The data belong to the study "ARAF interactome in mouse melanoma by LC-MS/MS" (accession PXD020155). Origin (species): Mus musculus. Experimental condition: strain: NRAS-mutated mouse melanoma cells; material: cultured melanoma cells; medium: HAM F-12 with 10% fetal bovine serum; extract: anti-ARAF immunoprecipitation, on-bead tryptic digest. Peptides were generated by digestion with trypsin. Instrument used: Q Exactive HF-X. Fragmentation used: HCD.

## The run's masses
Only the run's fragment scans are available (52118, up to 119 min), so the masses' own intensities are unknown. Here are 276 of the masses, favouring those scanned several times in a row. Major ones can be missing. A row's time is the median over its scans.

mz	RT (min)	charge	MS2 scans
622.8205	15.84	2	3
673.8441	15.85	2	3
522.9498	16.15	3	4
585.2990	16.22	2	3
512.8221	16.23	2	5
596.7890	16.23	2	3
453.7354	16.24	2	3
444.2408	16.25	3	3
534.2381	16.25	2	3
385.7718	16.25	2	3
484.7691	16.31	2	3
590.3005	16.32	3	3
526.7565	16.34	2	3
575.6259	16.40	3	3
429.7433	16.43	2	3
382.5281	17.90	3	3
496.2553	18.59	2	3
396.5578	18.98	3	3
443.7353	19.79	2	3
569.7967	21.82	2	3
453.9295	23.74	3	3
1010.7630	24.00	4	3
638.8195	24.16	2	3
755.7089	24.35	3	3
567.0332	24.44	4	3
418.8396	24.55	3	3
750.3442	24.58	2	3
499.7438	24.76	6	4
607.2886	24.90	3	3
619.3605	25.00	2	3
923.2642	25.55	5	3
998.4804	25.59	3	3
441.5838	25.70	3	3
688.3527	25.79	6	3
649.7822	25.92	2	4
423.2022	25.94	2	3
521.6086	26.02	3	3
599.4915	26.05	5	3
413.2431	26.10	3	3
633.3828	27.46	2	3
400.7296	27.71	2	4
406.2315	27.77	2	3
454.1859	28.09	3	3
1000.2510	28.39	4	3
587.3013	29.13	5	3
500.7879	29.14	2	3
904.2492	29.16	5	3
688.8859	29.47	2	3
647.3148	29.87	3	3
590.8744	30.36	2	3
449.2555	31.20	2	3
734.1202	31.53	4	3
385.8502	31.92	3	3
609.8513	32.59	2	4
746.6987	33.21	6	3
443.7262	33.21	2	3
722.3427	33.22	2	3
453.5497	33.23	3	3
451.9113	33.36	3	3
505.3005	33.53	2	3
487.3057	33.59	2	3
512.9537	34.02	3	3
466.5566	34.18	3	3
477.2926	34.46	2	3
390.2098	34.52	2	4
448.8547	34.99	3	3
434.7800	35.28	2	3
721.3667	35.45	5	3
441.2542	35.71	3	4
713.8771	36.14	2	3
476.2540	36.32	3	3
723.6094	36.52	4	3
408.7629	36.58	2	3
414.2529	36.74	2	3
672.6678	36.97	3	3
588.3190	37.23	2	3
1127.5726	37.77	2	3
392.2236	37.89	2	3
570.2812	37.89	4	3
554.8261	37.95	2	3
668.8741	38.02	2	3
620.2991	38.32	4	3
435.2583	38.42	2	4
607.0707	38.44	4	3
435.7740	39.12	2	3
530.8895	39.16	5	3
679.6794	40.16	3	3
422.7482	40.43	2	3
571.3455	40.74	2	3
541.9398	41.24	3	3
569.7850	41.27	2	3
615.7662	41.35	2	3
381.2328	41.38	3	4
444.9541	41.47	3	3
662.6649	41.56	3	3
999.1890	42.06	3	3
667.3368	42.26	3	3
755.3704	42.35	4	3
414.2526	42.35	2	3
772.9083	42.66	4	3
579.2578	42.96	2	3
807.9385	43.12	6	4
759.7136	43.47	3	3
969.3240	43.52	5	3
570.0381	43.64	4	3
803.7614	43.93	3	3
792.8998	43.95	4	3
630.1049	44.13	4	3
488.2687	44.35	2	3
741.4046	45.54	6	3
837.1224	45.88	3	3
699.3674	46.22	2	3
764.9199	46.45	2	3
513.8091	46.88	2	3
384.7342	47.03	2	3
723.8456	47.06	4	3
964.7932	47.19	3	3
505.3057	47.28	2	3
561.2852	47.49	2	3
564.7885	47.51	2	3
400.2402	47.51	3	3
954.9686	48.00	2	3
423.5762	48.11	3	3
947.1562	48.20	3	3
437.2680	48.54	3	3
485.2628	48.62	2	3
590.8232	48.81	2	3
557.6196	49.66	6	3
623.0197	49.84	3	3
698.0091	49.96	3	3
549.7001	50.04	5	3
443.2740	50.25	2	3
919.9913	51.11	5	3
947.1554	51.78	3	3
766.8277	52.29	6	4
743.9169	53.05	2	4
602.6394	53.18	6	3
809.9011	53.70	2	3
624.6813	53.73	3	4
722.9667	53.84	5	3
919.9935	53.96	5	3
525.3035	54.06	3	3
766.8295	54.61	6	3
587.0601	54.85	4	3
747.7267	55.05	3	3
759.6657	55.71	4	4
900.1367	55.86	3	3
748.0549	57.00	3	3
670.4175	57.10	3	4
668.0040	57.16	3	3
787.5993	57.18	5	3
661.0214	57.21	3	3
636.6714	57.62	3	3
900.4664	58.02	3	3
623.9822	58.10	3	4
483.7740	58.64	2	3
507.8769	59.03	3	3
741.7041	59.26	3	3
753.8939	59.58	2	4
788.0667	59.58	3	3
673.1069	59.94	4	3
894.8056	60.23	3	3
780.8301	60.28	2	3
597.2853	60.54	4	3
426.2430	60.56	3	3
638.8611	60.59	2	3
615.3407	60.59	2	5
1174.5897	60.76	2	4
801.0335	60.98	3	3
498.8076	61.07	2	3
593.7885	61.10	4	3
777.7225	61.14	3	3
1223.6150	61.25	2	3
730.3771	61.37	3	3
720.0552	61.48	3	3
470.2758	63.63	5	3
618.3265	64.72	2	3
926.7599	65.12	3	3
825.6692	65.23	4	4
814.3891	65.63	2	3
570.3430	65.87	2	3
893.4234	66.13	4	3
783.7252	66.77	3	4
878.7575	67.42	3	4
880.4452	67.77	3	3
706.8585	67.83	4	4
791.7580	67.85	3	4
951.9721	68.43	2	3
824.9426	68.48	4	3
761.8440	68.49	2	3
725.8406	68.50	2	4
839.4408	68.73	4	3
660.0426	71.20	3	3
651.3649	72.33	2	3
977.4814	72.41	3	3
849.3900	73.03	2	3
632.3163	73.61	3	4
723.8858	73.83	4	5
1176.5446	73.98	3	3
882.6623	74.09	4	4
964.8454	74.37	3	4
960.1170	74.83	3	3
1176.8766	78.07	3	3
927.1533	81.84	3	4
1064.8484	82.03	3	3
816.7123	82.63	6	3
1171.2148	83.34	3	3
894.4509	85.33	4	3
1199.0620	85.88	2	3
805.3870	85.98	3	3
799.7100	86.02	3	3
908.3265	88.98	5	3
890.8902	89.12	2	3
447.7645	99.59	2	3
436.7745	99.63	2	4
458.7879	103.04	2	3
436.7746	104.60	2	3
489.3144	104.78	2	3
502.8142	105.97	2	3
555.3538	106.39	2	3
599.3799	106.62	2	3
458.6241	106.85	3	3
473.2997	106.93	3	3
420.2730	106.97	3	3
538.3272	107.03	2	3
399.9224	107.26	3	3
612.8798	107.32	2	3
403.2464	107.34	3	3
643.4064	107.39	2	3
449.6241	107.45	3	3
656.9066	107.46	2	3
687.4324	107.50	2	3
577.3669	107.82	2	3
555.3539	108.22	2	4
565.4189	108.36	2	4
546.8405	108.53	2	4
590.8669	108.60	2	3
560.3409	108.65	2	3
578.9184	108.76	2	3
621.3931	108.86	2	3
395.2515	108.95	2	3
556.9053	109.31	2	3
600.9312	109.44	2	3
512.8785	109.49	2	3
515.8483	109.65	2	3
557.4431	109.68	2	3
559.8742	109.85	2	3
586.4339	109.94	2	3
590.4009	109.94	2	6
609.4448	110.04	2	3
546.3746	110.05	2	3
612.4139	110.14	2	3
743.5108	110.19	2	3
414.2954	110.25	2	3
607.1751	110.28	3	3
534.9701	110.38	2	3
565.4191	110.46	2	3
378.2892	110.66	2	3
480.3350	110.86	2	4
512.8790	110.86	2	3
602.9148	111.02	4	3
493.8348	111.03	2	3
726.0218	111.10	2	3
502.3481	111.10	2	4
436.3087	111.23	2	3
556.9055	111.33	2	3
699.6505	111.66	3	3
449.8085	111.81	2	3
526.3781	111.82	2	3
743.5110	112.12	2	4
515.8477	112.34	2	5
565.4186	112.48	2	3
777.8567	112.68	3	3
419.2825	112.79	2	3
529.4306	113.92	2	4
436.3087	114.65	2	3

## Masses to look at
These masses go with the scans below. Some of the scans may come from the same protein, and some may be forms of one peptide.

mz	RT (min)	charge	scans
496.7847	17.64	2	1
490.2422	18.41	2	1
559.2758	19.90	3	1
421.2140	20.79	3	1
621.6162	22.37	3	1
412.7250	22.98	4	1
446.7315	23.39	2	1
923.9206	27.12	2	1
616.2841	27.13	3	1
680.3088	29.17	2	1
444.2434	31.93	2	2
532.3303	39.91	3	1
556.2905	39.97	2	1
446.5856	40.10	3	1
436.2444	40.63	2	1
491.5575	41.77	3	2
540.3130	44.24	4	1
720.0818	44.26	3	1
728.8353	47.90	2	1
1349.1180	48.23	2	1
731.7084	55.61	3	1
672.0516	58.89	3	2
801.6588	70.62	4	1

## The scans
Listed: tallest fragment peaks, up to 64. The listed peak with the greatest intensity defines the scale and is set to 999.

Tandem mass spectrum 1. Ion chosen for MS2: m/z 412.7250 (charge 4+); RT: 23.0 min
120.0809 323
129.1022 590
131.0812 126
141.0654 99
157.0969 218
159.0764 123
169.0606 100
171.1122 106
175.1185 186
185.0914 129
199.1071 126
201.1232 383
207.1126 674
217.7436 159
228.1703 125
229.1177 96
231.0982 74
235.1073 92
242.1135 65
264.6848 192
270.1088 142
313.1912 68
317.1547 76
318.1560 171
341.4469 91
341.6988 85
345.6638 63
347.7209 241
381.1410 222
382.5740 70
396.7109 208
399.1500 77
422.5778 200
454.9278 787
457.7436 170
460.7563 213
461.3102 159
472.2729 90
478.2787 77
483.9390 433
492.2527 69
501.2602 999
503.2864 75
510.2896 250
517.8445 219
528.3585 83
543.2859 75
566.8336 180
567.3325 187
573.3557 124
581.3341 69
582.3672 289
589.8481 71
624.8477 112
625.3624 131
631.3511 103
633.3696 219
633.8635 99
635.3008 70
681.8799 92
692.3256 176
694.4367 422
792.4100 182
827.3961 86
What each peak is:
- 501.26: b13^3
- 454.93: y11^3
- 129.10: y1-H2O
- 694.44: y6-H3PO4
- 201.12: a2
- 582.37: y10-H3PO4^2
- 510.29: y8^2
- 347.72: y6-H3PO4^2
- 517.84: y9-H3PO4^2
- 460.76: y7^2
- 396.71: y6^2
- 264.68: y4^2
- 567.33: y9^2 isotope
- 792.41: y6
- 566.83: y9^2
- 461.31: y8-H3PO4^2
- 131.08: internal-GT-CO
- 228.17: internal-VK
- 159.08: internal-GT
- 631.35: y10^2
- 141.07: internal-GT-H2O
- 229.12: b2
- 681.88: y11^2
- 528.36: y4
- 231.10: internal-TE
Best candidate: VEGTEIVKPS(ph)PKRK (98%)
From: E3 ubiquitin-protein ligase RBBP6 (Rbbp6, P97868)

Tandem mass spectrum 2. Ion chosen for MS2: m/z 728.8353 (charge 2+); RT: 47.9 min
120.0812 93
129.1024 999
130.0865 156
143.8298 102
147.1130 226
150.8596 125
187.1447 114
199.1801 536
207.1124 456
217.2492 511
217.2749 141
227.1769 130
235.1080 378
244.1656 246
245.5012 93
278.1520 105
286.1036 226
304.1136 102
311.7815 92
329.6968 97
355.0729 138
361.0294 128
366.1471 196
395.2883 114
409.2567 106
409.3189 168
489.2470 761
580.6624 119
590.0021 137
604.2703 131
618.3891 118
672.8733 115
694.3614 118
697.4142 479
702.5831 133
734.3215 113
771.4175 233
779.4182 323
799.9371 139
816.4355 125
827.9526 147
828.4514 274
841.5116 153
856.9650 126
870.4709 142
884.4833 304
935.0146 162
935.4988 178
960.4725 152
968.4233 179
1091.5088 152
What each peak is:
- 129.10: y1-H2O
- 489.25: y4
- 207.11: a2
- 235.11: b2
- 147.11: y1
- 366.15: b3
- 968.42: b8
- 130.09: y1-NH3
- 1091.51: y9
- 960.47: y8
- 604.27: y5
- 278.15: y2
- 120.08: imm F
Best candidate: SFMMEVKDPNMK (99%)
From: E3 ubiquitin-protein ligase RBBP6 (Rbbp6, P97868)

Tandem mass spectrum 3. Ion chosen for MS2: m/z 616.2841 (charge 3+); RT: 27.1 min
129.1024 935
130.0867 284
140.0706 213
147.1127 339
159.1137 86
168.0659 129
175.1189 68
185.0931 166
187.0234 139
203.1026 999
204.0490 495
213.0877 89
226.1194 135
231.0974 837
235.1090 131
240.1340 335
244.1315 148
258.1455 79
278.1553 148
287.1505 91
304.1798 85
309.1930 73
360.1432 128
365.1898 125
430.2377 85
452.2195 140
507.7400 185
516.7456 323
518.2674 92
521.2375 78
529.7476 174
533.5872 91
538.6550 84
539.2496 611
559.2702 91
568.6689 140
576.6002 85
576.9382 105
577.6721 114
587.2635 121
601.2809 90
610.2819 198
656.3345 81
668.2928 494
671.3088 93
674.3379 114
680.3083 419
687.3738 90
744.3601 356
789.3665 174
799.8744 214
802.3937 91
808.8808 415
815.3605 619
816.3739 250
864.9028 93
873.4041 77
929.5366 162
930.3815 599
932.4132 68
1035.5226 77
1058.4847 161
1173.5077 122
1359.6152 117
What each peak is:
- 203.10: a2
- 129.10: y1-H2O
- 231.10: b2
- 815.36: y7
- 539.25: y5
- 930.38: y8
- 668.29: y6
- 680.31: y12^2
- 808.88: y14^2
- 744.36: y13^2
- 147.11: y1
- 240.13: internal-EK-H2O
- 516.75: b9^2
- 130.09: y1-NH3
- 799.87: y14-H2O^2
- 610.28: precursor-H2O^3
- 507.74: b9-H2O^2
- 789.37: b7
- 529.75: y9^2
- 1058.48: y9
- 244.13: internal-DK
- 278.16: y2
- 452.22: y4
- 360.14: b3
- 365.19: y3
- 1173.51: y10
- 587.26: y10^2
- 1359.62: y12
- 674.34: b6
- 671.31: y12-H2O^2
- 213.09: b2-H2O
- 656.33: b6-H2O
- 258.15: internal-EK
- 521.24: y5-H2O
- 873.40: y15^2
Best candidate: TEEKSVDKDFESSSMK (99%)
From: E3 ubiquitin-protein ligase RBBP6 (Rbbp6, P97868)

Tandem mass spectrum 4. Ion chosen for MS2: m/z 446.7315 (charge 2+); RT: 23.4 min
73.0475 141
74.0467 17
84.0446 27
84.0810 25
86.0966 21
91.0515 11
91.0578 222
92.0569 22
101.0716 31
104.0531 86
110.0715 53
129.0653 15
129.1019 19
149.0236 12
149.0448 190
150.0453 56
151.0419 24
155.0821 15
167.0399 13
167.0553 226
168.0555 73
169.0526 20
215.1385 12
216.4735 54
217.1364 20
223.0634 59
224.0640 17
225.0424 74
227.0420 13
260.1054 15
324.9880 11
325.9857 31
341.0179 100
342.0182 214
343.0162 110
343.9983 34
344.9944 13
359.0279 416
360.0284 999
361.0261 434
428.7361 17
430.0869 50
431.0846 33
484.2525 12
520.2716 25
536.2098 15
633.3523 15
What each peak is:
- 104.05: imm M
- 101.07: a2
- 84.08: imm K-NH3
- 520.27: y5
- 86.10: imm L/I
- 129.10: y1-H2O
- 633.35: y6
- 260.11: b3
- 129.07: b2
Best candidate: GAMLTNTGK (90%)
From: E3 ubiquitin-protein ligase RBBP6 (Rbbp6, P97868)

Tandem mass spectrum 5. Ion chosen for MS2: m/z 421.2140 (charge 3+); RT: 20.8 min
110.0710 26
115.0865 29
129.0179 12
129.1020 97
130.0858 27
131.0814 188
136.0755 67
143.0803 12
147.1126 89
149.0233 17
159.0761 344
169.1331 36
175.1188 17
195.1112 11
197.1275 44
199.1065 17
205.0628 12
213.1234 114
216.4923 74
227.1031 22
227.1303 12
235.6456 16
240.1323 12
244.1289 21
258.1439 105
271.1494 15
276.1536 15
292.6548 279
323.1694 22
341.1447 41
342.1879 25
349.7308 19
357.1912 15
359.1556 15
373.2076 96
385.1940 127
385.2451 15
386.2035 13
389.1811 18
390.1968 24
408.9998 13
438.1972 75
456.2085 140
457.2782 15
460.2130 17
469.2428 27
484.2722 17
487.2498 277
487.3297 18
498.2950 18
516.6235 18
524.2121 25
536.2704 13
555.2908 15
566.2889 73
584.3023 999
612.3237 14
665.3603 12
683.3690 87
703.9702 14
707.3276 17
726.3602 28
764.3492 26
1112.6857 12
What each peak is:
- 487.25: y9-H2O^2
- 385.19: b3
- 258.14: y2-H2O
- 129.10: y1-H2O
- 373.21: y3
- 147.11: y1
- 136.08: imm Y
- 726.36: b7
- 130.09: y1-NH3
- 764.35: y7
- 707.33: y6
- 555.29: b5
- 357.19: a3
- 271.15: b2
- 276.15: y2
- 612.32: b6
- 536.27: y4
Best candidate: NRNLGGNYPEK (99%)
From: E3 ubiquitin-protein ligase RBBP6 (Rbbp6, P97868)

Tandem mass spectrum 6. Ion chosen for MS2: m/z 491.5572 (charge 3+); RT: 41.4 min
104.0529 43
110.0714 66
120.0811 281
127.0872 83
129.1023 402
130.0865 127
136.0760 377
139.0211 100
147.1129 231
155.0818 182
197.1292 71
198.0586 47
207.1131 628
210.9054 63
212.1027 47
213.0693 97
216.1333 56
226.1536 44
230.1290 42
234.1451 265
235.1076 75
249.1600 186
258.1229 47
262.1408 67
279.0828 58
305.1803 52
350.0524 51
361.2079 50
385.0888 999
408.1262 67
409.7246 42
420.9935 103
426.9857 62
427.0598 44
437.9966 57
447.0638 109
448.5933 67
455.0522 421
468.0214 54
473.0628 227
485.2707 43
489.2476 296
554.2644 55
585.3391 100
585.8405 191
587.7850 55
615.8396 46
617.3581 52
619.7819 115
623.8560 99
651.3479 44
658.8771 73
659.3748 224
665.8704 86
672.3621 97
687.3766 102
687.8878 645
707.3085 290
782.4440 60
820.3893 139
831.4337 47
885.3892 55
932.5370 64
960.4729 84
Relative to scan 2, the neutral mass is about 15.99 Da heavier. The peaks in common include scan 2's b2, y1, y4 and y8.
What each peak is:
- 207.11: a2
- 129.10: y1-H2O
- 489.25: y4
- 120.08: imm F
- 147.11: y1
- 130.09: y1-NH3
- 619.78: y10^2
- 960.47: y8
- 235.11: b2
- 408.13: internal-MM(ox)E
- 587.79: y10-CH4SO^2
- 554.26: y9^2
- 831.43: y7
- 104.05: imm M
Best candidate: SFMM(ox)EVKDPNMK (90%); or SFM(ox)MEVKDPNMK (10%)
Same sequence; the site is what is uncertain.
From: E3 ubiquitin-protein ligase RBBP6 (Rbbp6, P97868)

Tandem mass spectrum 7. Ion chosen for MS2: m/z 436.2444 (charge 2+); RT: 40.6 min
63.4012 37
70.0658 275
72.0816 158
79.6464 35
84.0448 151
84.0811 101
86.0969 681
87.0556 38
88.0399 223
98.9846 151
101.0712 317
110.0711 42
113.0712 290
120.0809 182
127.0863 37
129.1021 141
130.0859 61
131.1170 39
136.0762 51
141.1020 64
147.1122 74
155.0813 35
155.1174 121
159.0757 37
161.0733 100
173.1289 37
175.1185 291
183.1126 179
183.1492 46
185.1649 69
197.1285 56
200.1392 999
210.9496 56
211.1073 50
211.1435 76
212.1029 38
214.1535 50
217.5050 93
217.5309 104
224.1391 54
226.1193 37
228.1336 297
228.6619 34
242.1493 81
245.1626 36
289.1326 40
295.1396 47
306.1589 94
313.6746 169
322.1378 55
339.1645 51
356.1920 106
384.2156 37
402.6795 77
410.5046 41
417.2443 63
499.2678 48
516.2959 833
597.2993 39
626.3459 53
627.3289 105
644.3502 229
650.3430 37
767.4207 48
What each peak is:
- 200.14: a2
- 516.30: y4
- 86.10: imm L/I
- 101.07: imm Q
- 228.13: b2
- 175.12: y1
- 70.07: imm P
- 644.35: y5
- 84.04: imm Q-NH3
- 356.19: b3
- 627.33: y5-NH3
- 306.16: y2
- 242.15: internal-LQ
- 211.14: internal-PL
- 339.16: b3-NH3
- 211.11: b2-NH3
- 214.15: internal-LQ-CO
- 499.27: y4-NH3
- 183.15: internal-PL-CO
- 289.13: y2-NH3
- 87.06: a1
- 226.12: internal-QP
Best candidate: NLQPLMR (85%); or other (15%)
From: E3 ubiquitin-protein ligase RBBP6 (Rbbp6, P97868)

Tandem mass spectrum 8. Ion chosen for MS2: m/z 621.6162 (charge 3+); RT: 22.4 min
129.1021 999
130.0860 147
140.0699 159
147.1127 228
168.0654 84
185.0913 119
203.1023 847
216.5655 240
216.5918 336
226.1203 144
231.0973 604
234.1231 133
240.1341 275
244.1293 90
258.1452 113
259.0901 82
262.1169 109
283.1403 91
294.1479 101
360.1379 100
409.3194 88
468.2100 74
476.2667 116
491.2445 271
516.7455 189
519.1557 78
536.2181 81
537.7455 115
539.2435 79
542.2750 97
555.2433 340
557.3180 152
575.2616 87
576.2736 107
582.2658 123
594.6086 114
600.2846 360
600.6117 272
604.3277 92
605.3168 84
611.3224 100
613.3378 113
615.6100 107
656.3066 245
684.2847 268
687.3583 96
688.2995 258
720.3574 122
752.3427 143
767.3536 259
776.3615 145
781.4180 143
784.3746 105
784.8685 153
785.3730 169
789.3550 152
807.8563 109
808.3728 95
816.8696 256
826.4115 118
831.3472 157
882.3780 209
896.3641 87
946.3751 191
Against scan 3, this peptide measures about 16.00 Da heavier. The peaks in common include scan 3's b2, b3, b7, b9^2 and y1. Shifted by that mass: scan 3's y2 to 294.15, y4 to 468.21, y5 to 555.24, y6 to 684.28, y7 to 831.35.
What each peak is:
- 129.10: y1-H2O
- 203.10: a2
- 231.10: b2
- 555.24: y5
- 491.24: y5-CH4SO
- 684.28: y6
- 767.35: y7-CH4SO
- 688.30: y12^2
- 816.87: y14^2
- 656.31: y12-CH4SO^2
- 147.11: y1
- 882.38: y8-CH4SO
- 946.38: y8
- 516.75: b9^2
- 785.37: y14-CH4SO^2 isotope
- 831.35: y7
- 784.87: y14-CH4SO^2
- 789.36: b7
- 130.09: y1-NH3
- 752.34: y13^2
- 537.75: y9^2
- 807.86: y14-H2O^2
- 615.61: precursor-H2O^3
- 294.15: y2
- 360.14: b3
- 808.37: y14-NH3^2
- 575.26: b5
- 468.21: y4
Best candidate: TEEKSVDKDFESSSM(ox)K (99%)
From: E3 ubiquitin-protein ligase RBBP6 (Rbbp6, P97868)

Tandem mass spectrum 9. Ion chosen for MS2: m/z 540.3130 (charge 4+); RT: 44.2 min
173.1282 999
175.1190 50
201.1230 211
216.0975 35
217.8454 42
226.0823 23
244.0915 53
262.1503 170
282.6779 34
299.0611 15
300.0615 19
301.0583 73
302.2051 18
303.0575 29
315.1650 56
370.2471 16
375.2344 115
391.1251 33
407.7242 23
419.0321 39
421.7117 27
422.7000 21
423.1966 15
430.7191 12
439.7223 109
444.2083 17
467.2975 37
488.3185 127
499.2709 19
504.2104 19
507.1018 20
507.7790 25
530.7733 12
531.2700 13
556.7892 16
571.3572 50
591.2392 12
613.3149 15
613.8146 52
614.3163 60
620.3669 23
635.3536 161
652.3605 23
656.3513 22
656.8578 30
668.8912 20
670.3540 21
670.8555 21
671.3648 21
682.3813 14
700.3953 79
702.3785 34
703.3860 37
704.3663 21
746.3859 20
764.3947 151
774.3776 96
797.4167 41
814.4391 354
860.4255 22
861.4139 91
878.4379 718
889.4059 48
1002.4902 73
What each peak is:
- 175.12: y1
- 467.30: b4
- 282.68: b5^2
- 620.37: y11-CH4SO^2
- 652.36: y11^2
- 370.25: b3
Best candidate: KQLPPPPPPVPPPRPLM(ox)QR (45%); or other (55%)
From: E3 ubiquitin-protein ligase RBBP6 (Rbbp6, P97868), if the peptide is right
Probably co-isolated: SINEM(ox)LLSR (2+, m/z 539.78): b2 201.12, y2 262.15, b3 315.17, y3 375.23, b4 444.21, y4 488.32, y5 635.35, y6 764.39, y7 878.44

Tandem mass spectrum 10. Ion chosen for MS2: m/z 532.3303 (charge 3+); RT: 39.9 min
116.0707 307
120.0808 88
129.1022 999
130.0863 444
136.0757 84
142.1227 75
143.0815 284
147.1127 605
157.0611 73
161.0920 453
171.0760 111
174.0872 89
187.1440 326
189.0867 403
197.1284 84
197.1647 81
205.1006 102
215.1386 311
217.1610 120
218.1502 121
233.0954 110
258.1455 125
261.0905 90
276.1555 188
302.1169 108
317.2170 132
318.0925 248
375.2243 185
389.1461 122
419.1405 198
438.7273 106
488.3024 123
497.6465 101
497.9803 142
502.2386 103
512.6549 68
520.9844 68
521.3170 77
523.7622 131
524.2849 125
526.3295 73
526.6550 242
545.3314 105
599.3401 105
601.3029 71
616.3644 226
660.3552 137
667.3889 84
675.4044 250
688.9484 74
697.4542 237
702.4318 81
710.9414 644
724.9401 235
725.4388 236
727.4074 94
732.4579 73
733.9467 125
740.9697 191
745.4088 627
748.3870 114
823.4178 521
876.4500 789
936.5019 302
What each peak is:
- 129.10: y1-H2O
- 147.11: y1
- 130.09: y1-NH3
- 675.40: b13^2
- 526.66: precursor-NH3^3
- 697.45: y13^2
- 725.44: b14^2 isotope
- 724.94: b14^2
- 740.97: y14^2
- 174.09: a2
- 732.46: y14-NH3^2
- 526.33: precursor-H2O^3
Best candidate: NSSVIVRRIPIGGVK (90%)
From: E3 ubiquitin-protein ligase RBBP6 (Rbbp6, P97868)
Probably co-isolated: KLYDIDVAK (2+, m/z 532.80): y2 218.15, y3 317.22, y5 545.33, y6 660.36, b6 748.39, y7 823.42, y8 936.50

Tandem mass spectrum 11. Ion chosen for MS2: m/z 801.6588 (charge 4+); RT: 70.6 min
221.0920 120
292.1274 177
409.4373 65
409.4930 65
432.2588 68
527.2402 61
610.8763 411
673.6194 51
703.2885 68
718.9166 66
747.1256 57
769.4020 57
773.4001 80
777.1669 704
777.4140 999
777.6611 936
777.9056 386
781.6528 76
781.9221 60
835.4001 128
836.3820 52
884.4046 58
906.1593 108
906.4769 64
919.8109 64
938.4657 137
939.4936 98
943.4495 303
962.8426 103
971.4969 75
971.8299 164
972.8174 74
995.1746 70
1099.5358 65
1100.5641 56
What each peak is:
- 777.41: precursor-H3PO4^4 isotope
- 777.66: precursor-H3PO4^4 2nd isotope
- 777.17: precursor-H3PO4^4
- 610.88: y10^2
- 777.91: precursor-H3PO4^4 3rd isotope
- 943.45: b18-H3PO4^2
- 292.13: b3
- 971.83: y25^3 isotope
- 938.47: y24^3
- 835.40: b16^2
- 221.09: b2
- 971.50: y25^3
- 972.82: b26^3
- 995.17: y26^3
- 718.92: y12-H3PO4^2
Best candidate: GYAVGAQPRPSANREDFS(ph)PERLLPLNIR (85%); or other (15%)
From: E3 ubiquitin-protein ligase RBBP6 (Rbbp6, P97868)

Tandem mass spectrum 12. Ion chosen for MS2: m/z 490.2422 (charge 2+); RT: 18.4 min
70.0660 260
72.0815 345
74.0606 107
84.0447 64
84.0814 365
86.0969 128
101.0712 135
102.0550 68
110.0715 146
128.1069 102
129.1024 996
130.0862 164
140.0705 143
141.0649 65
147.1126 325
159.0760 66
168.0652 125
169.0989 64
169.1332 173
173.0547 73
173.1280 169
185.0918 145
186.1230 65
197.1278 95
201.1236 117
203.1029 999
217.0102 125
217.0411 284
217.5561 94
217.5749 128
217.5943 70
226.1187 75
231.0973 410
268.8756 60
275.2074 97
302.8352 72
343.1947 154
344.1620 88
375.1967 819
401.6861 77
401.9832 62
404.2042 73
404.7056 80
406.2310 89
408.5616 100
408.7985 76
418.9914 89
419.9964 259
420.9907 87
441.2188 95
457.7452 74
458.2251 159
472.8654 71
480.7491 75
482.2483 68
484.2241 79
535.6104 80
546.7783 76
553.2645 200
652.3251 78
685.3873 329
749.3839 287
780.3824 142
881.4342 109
What each peak is:
- 203.10: a2
- 129.10: y1-H2O
- 375.20: y7^2
- 231.10: b2
- 84.08: imm K-NH3
- 72.08: imm V
- 685.39: y7-CH4SO
- 147.11: y1
- 749.38: y7
- 70.07: imm P
- 553.26: y5
- 130.09: y1-NH3
- 343.19: y7-CH4SO^2
- 74.06: a1
- 406.23: y4
- 344.16: internal-PVM(ox)
- 102.06: imm E
- 84.04: imm E-H2O
Best candidate: TEPVM(ox)GTTK (99%)
From: E3 ubiquitin-protein ligase RBBP6 (Rbbp6, P97868)

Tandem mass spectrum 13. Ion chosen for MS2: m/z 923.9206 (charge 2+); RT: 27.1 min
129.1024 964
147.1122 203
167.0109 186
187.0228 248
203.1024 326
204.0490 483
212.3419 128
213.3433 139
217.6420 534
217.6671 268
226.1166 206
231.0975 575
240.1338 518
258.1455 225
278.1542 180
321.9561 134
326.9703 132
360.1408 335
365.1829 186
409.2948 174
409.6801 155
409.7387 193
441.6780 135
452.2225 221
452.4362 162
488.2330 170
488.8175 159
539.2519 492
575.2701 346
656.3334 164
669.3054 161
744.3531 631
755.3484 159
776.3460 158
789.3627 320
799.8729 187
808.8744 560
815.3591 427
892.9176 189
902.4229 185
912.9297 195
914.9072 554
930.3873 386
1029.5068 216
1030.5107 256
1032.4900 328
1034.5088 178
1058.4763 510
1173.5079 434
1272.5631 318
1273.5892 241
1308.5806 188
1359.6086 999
Same neutral mass as scan 3, at another charge and at about the same time. Shared peaks include scan 3's y5, y7, y8, y9, y10, y12, y13^2 and y14^2.
What each peak is:
- 1359.61: y12
- 129.10: y1-H2O
- 744.35: y13^2
- 231.10: b2
- 808.87: y14^2
- 914.91: precursor-H2O^2
- 240.13: internal-EK-H2O
- 1058.48: y9
- 539.25: y5
- 1173.51: y10
- 815.36: y7
- 930.39: y8
- 575.27: b5
- 360.14: b3
- 1032.49: b9
- 203.10: a2
- 789.36: b7
- 1272.56: y11
- 258.15: internal-EK
- 452.22: y4
- 147.11: y1
- 1308.58: b11
- 799.87: y14-H2O^2
- 365.18: y3
- 278.15: y2
- 488.23: b4
- 656.33: b6-H2O
- 776.35: b14-H2O^2
Best candidate: TEEKSVDKDFESSSMK (99%)
From: E3 ubiquitin-protein ligase RBBP6 (Rbbp6, P97868)

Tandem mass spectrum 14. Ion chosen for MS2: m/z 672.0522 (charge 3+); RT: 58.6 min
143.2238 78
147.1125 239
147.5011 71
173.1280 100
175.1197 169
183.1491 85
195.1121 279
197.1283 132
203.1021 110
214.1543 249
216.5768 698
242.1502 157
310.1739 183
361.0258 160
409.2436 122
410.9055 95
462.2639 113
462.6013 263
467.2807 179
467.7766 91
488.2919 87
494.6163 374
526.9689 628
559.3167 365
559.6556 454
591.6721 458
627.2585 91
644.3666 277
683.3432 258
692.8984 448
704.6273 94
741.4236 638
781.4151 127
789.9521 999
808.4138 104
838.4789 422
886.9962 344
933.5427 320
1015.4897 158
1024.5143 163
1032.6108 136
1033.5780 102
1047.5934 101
What each peak is:
- 789.95: y14^2
- 741.42: y13^2
- 591.67: y16^3
- 692.90: y12^2
- 838.48: y15^2
- 887.00: y16^2
- 214.15: a2
- 175.12: y1
- 242.15: b2
Best candidate: QLPPPPPPVPPPRPLMQR (90%)
From: E3 ubiquitin-protein ligase RBBP6 (Rbbp6, P97868)

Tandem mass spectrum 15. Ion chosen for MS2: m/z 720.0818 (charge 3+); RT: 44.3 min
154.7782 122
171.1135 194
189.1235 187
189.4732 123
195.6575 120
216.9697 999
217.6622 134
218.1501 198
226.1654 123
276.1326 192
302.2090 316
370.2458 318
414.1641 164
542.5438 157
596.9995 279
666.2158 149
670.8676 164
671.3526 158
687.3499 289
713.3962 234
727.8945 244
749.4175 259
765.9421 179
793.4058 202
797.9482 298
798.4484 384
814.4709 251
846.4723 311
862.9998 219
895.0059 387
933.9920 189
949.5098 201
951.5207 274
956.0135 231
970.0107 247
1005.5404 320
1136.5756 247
What each peak is:
- 895.01: y16^2
- 798.45: y14^2 isotope
- 370.25: b3
- 846.47: y15^2
- 797.95: y14^2
- 597.00: y16^3
- 749.42: y13^2
- 814.47: y15-CH4SO^2
- 863.00: y16-CH4SO^2
Best candidate: KQLPPPPPPVPPPRPLM(ox)QR (60%); or other (40%)
From: E3 ubiquitin-protein ligase RBBP6 (Rbbp6, P97868), if the peptide is right

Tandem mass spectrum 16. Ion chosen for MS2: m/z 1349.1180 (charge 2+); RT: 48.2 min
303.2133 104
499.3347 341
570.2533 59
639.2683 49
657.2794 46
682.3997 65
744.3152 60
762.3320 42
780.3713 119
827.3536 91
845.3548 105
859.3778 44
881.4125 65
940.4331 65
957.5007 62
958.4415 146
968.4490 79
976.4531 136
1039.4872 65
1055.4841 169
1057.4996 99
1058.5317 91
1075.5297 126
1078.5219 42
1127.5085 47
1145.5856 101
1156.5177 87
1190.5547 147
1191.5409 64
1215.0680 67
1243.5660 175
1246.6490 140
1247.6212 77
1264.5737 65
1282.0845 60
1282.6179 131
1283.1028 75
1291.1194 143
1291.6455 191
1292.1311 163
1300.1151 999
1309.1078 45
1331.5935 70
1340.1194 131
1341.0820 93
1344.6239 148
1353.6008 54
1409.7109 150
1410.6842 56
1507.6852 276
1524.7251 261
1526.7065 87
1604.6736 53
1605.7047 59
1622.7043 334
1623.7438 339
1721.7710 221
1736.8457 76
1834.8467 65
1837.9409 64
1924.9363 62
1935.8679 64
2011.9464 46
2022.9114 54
What each peak is:
- 1300.12: precursor-H3PO4^2
- 499.33: y4
- 1622.70: y15
- 1507.69: y14
- 1524.73: y15-H3PO4
- 1721.77: y16
- 1243.57: y12
- 1055.48: y10
- 1409.71: y14-H3PO4
- 1344.62: y13
- 1190.55: b13
- 958.44: b11-H2O
- 1246.65: y13-H3PO4
- 976.45: b11
- 1340.12: precursor-H2O^2
- 1075.53: b12
- 780.37: y7
- 845.35: b10-H2O
- 303.21: y2
- 1145.59: y12-H3PO4
- 1057.50: b12-H2O
- 1156.52: y11
- 968.45: y9
- 1215.07: y25-H3PO4^2
- 881.41: y8
- 1834.85: y17
- 682.40: y7-H3PO4
- 1935.87: y18
- 1837.94: y18-H3PO4
- 1924.94: y19-H3PO4
- 957.50: y10-H3PO4
- 744.32: b9-H2O
- 1605.70: y15-NH3
- 570.25: b7-H2O
- 2022.91: y19
- 1353.60: b14
- 1604.67: y15-H2O
- 1127.51: y22^2
- 657.28: b8-H2O
- 1078.52: y22-H3PO4^2
- 762.33: b9
Best candidate: VAGSEGSSSTLVDYTSTSSTGGS(ph)PVRK (98%)
From: E3 ubiquitin-protein ligase RBBP6 (Rbbp6, P97868)

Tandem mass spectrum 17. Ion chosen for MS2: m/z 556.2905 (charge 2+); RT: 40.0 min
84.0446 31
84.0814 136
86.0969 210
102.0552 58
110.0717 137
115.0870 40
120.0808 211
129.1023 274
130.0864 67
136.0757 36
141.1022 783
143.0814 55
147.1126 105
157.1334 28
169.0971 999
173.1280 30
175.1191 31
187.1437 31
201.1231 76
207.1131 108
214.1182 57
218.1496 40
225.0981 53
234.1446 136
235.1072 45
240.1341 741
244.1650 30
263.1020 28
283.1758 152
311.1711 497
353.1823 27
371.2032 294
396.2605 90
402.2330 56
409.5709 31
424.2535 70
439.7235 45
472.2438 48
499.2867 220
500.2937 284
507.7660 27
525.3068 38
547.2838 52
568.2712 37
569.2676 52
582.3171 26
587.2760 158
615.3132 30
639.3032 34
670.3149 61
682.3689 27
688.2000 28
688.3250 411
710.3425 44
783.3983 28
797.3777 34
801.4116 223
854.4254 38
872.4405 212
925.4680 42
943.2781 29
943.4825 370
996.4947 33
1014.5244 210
What each peak is:
- 169.10: b2
- 141.10: a2
- 240.13: b3
- 311.17: b4
- 688.33: y6
- 943.48: y9
- 371.20: y3
- 129.10: y1-H2O
- 801.41: y7
- 872.44: y8
- 86.10: imm L/I
- 1014.52: y10
- 587.28: y5
- 283.18: a4
- 110.07: imm H
- 234.14: y2
- 84.08: imm K-NH3
- 147.11: y1
- 396.26: a5
- 424.25: b5
- 130.09: y1-NH3
- 670.31: y6-H2O
- 102.06: imm E
- 214.12: internal-AAA
- 143.08: internal-AA
- 225.10: internal-HS
- 547.28: precursor-H2O^2
- 569.27: y5-H2O
- 472.24: y9^2
- 439.72: b9^2
- 925.47: y9-H2O
- 115.09: internal-AA-CO
- 525.31: b6
- 854.43: y8-H2O
- 996.49: y10-H2O
- 84.04: imm E-H2O
- 783.40: y7-H2O
- 507.77: y10^2
Best candidate: PAAALTSEHSK (99%)
From: E3 ubiquitin-protein ligase RBBP6 (Rbbp6, P97868)

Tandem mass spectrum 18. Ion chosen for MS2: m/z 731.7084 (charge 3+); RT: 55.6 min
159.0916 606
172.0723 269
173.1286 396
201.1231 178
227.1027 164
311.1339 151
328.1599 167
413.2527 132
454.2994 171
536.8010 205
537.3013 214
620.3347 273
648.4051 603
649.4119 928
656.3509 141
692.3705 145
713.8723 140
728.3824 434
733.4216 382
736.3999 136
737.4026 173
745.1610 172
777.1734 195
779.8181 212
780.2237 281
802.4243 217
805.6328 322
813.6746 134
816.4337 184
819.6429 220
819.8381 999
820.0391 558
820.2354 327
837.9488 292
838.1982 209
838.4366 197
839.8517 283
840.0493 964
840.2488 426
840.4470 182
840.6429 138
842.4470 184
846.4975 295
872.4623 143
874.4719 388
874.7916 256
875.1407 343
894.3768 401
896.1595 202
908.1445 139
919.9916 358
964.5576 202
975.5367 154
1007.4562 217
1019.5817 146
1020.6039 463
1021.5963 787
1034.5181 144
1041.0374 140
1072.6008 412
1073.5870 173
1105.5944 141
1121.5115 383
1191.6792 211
What each peak is:
- 1072.60: y9
- 894.38: b8
- 1121.51: b10
- 733.42: y6
- 846.50: y7
- 620.33: y5
- 1007.46: b9
- 537.30: y9^2 isotope
- 536.80: y9^2
- 975.54: y8
Best candidate: KGEESESFLNPELLETSRK (90%)
From: E3 ubiquitin-protein ligase RBBP6 (Rbbp6, P97868)
Probably co-isolated: GNVGIGGSAVPPPPIK (2+, m/z 730.42): b2 172.07, b4 328.16, y4 454.30, y6 648.41, y11 1019.58

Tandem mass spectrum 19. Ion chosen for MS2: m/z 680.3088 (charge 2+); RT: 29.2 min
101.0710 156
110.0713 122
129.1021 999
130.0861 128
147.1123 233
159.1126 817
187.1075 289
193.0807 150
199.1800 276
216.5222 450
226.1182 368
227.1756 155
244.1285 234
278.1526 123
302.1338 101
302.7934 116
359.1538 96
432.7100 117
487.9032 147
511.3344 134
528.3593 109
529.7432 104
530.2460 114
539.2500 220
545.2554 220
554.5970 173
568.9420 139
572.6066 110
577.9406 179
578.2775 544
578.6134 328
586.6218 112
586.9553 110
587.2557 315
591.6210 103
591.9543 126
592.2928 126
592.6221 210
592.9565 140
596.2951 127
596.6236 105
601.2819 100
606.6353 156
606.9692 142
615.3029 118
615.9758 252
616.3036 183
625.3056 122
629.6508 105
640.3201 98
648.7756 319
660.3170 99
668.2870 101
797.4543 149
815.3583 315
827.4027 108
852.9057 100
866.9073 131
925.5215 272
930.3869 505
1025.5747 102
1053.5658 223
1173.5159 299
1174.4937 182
Relative to scan 13, the neutral mass is about 487.22 Da lighter. Shared peaks include that scan's y1, y2, y5, y7, y8 and y10. Shifted by that mass: that scan's b7 to 302.13 (b3 here), b9 to 545.26 (b5 here).
What each peak is:
- 129.10: y1-H2O
- 159.11: a2
- 930.39: y8
- 587.26: y10^2
- 815.36: y7
- 1173.52: y10
- 187.11: b2
- 147.11: y1
- 539.25: y5
- 545.26: b5
- 130.09: y1-NH3
- 278.15: y2
- 530.25: y9^2 isotope
- 529.74: y9^2
- 668.29: y6
- 302.13: b3
- 359.15: internal-DKD
Best candidate: SVDKDFESSSMK (99%)
From: E3 ubiquitin-protein ligase RBBP6 (Rbbp6, P97868)

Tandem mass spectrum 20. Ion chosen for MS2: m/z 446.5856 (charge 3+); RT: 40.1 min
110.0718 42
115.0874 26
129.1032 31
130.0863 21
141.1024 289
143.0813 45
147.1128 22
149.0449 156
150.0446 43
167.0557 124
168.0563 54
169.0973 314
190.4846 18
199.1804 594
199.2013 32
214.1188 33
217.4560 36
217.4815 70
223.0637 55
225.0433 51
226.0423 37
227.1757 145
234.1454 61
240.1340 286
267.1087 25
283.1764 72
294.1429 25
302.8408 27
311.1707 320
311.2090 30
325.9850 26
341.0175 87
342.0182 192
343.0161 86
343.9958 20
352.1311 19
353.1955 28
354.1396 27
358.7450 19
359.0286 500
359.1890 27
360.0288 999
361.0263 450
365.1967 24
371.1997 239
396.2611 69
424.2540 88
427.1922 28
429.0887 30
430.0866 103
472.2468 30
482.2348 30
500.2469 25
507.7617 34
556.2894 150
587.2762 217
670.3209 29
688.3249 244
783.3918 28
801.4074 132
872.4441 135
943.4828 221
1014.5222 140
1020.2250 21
Relative to scan 17, this peptide measures about 226.17 Da heavier. Recurring here: scan 17's y5, y6, y7, y8, y9, y9^2, y10 and y10^2.
What each peak is:
- 199.18: a2
- 311.17: internal-PAAA
- 240.13: internal-PAA
- 688.32: y6
- 371.20: y3
- 943.48: y9
- 587.28: y5
- 556.29: y11^2
- 227.18: b2
- 1014.52: y10
- 872.44: y8
- 801.41: y7
- 424.25: internal-PAAAL
- 234.15: y2
- 110.07: imm H
- 507.76: y10^2
- 214.12: internal-AAA
- 129.10: y1-H2O
- 472.25: y9^2
- 482.23: y4-H2O
- 670.32: y6-H2O
- 783.39: y7-H2O
- 353.20: y3-H2O
- 354.14: internal-SEH
- 500.25: y4
- 294.14: y5^2
- 147.11: y1
- 130.09: y1-NH3
Best candidate: LLPAAALTSEHSK (99%)
From: E3 ubiquitin-protein ligase RBBP6 (Rbbp6, P97868)

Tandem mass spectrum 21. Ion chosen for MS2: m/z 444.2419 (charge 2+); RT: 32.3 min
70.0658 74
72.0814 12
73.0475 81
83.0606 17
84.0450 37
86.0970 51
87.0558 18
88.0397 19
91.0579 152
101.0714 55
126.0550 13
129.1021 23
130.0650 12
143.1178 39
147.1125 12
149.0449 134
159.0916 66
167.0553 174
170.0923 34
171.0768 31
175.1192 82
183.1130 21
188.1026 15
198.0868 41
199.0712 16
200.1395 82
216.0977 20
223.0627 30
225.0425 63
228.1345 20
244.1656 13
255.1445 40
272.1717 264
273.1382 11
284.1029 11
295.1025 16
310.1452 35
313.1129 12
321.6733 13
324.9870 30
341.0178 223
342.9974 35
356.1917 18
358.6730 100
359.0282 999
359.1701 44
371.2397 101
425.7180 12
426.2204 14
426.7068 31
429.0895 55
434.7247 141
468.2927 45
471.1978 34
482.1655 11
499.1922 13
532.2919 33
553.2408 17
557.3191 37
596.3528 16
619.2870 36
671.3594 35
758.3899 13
Compared with scan 7, this peptide measures about 16.00 Da heavier. Shared peaks include scan 7's b2, b3 and y1. Moved by the same mass: scan 7's y4 to 532.29.
What each peak is:
- 371.24: y3-CH4SO
- 200.14: a2
- 175.12: y1
- 70.07: imm P
- 101.07: imm Q
- 86.10: imm L/I
- 468.29: y4-CH4SO
- 84.05: imm Q-NH3
- 532.29: y4
- 228.13: b2
- 356.19: b3
- 87.06: a1
- 596.35: y5-CH4SO
Best candidate: NLQPLM(ox)R (80%); or other (20%)
From: E3 ubiquitin-protein ligase RBBP6 (Rbbp6, P97868), if the peptide is right

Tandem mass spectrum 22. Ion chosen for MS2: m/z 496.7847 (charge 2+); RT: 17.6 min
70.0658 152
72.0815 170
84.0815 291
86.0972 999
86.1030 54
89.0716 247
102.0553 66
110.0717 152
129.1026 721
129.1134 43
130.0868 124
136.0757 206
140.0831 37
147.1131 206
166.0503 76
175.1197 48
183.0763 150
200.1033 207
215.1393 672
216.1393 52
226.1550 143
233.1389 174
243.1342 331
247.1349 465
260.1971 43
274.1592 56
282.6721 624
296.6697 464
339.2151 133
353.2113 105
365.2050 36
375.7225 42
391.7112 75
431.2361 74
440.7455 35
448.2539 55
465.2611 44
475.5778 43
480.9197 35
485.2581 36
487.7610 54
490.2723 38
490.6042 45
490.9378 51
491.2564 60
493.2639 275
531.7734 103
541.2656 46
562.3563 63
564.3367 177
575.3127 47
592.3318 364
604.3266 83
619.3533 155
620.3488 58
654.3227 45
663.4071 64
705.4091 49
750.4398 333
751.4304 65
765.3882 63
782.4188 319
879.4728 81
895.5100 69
What each peak is:
- 86.10: imm L/I
- 129.10: y1-H2O
- 215.14: a2
- 750.44: y7
- 243.13: b2
- 84.08: imm K-NH3
- 147.11: y1
- 130.09: y1-NH3
- 879.47: y8
- 431.24: y8-H2O^2
- 102.06: imm E
- 663.41: y6
- 562.36: y5
- 260.20: y2
- 375.72: y7^2
Best candidate: LESTSSKIK (99%)
From: E3 ubiquitin-protein ligase RBBP6 (Rbbp6, P97868)
Probably co-isolated: HRAQVIYTRNTK (3+, m/z 496.28): b3 365.21, b4 493.26, b5 592.33, y5 619.35, y6 782.42

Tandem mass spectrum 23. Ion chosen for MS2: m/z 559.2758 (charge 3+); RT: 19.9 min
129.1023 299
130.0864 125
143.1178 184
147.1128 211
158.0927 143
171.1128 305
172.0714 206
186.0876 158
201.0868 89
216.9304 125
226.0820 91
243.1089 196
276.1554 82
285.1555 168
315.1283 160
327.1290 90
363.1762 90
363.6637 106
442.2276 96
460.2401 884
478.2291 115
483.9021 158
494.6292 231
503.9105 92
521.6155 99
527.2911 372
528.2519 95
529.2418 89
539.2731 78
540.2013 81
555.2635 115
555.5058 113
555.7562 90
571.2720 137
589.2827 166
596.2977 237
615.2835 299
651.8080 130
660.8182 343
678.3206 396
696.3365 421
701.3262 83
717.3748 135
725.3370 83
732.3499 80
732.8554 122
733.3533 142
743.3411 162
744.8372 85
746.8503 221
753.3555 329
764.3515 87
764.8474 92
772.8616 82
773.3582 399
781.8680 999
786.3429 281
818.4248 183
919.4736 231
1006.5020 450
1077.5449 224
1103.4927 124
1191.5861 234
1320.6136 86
What each peak is:
- 781.87: y15^2
- 460.24: y4
- 1006.50: y9
- 696.34: y13^2
- 773.36: y15-NH3^2
- 660.82: y12^2
- 753.36: y14^2
- 171.11: b2
- 129.10: y1-H2O
- 596.30: y11^2
- 1191.59: y11
- 919.47: y8
- 1077.54: y10
- 147.11: y1
- 172.07: internal-GN
- 243.11: internal-GNA
- 143.12: a2
- 818.42: y7
- 285.16: b3
- 589.28: y5
- 315.13: internal-NAE
- 186.09: internal-NA
- 158.09: internal-NA-CO
- 571.27: y5-H2O
- 717.37: y6
- 651.81: y12-H2O^2
- 130.09: y1-NH3
- 442.23: y4-H2O
- 201.09: internal-AE
- 744.84: y14-NH3^2
- 276.16: y2
- 772.86: y15-H2O^2
- 539.27: y10^2
Best candidate: IGNAENASTTKEPSEK (99%)
From: E3 ubiquitin-protein ligase RBBP6 (Rbbp6, P97868)

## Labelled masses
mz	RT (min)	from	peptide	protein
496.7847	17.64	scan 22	LESTSSKIK	Rbbp6
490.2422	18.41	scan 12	TEPVM(ox)GTTK	Rbbp6
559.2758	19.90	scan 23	IGNAENASTTKEPSEK	Rbbp6
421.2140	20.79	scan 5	NRNLGGNYPEK	Rbbp6
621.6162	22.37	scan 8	TEEKSVDKDFESSSM(ox)K	Rbbp6
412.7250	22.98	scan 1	VEGTEIVKPS(ph)PKRK	Rbbp6
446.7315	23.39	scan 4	GAMLTNTGK	Rbbp6
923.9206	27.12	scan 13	TEEKSVDKDFESSSMK	Rbbp6
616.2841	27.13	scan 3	TEEKSVDKDFESSSMK	Rbbp6
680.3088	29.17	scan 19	SVDKDFESSSMK	Rbbp6
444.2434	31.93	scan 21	NLQPLM(ox)R (uncertain)	Rbbp6, if the peptide is right
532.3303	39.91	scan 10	NSSVIVRRIPIGGVK	Rbbp6
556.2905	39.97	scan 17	PAAALTSEHSK	Rbbp6
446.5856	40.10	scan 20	LLPAAALTSEHSK	Rbbp6
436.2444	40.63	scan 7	NLQPLMR	Rbbp6
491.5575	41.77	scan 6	SFMM(ox)EVKDPNMK (site uncertain)	Rbbp6
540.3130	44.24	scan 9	KQLPPPPPPVPPPRPLM(ox)QR (only a guess)	Rbbp6, if the peptide is right
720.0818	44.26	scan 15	KQLPPPPPPVPPPRPLM(ox)QR (uncertain)	Rbbp6, if the peptide is right
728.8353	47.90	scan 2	SFMMEVKDPNMK	Rbbp6
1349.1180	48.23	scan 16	VAGSEGSSSTLVDYTSTSSTGGS(ph)PVRK	Rbbp6
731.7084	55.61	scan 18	KGEESESFLNPELLETSRK	Rbbp6
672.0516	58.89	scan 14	QLPPPPPPVPPPRPLMQR	Rbbp6
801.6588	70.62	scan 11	GYAVGAQPRPSANREDFS(ph)PERLLPLNIR	Rbbp6

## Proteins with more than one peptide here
- Scans 1, 2, 3, 4, 5, 6, 7, 8, 10, 11, 12, 13, 14, 16, 17, 18, 19, 20, 22 and 23: 17 peptides of E3 ubiquitin-protein ligase RBBP6 (Rbbp6, P97868). These scans cover residues 67-81, 92-100, 198-218, 336-360, 437-449, 845-872, 892-902, 942-960, 1151-1166, 1170-1183, 1220-1244 and 1256-1282 of its 1790 residues. Scans 9, 15 and 21 may belong here too.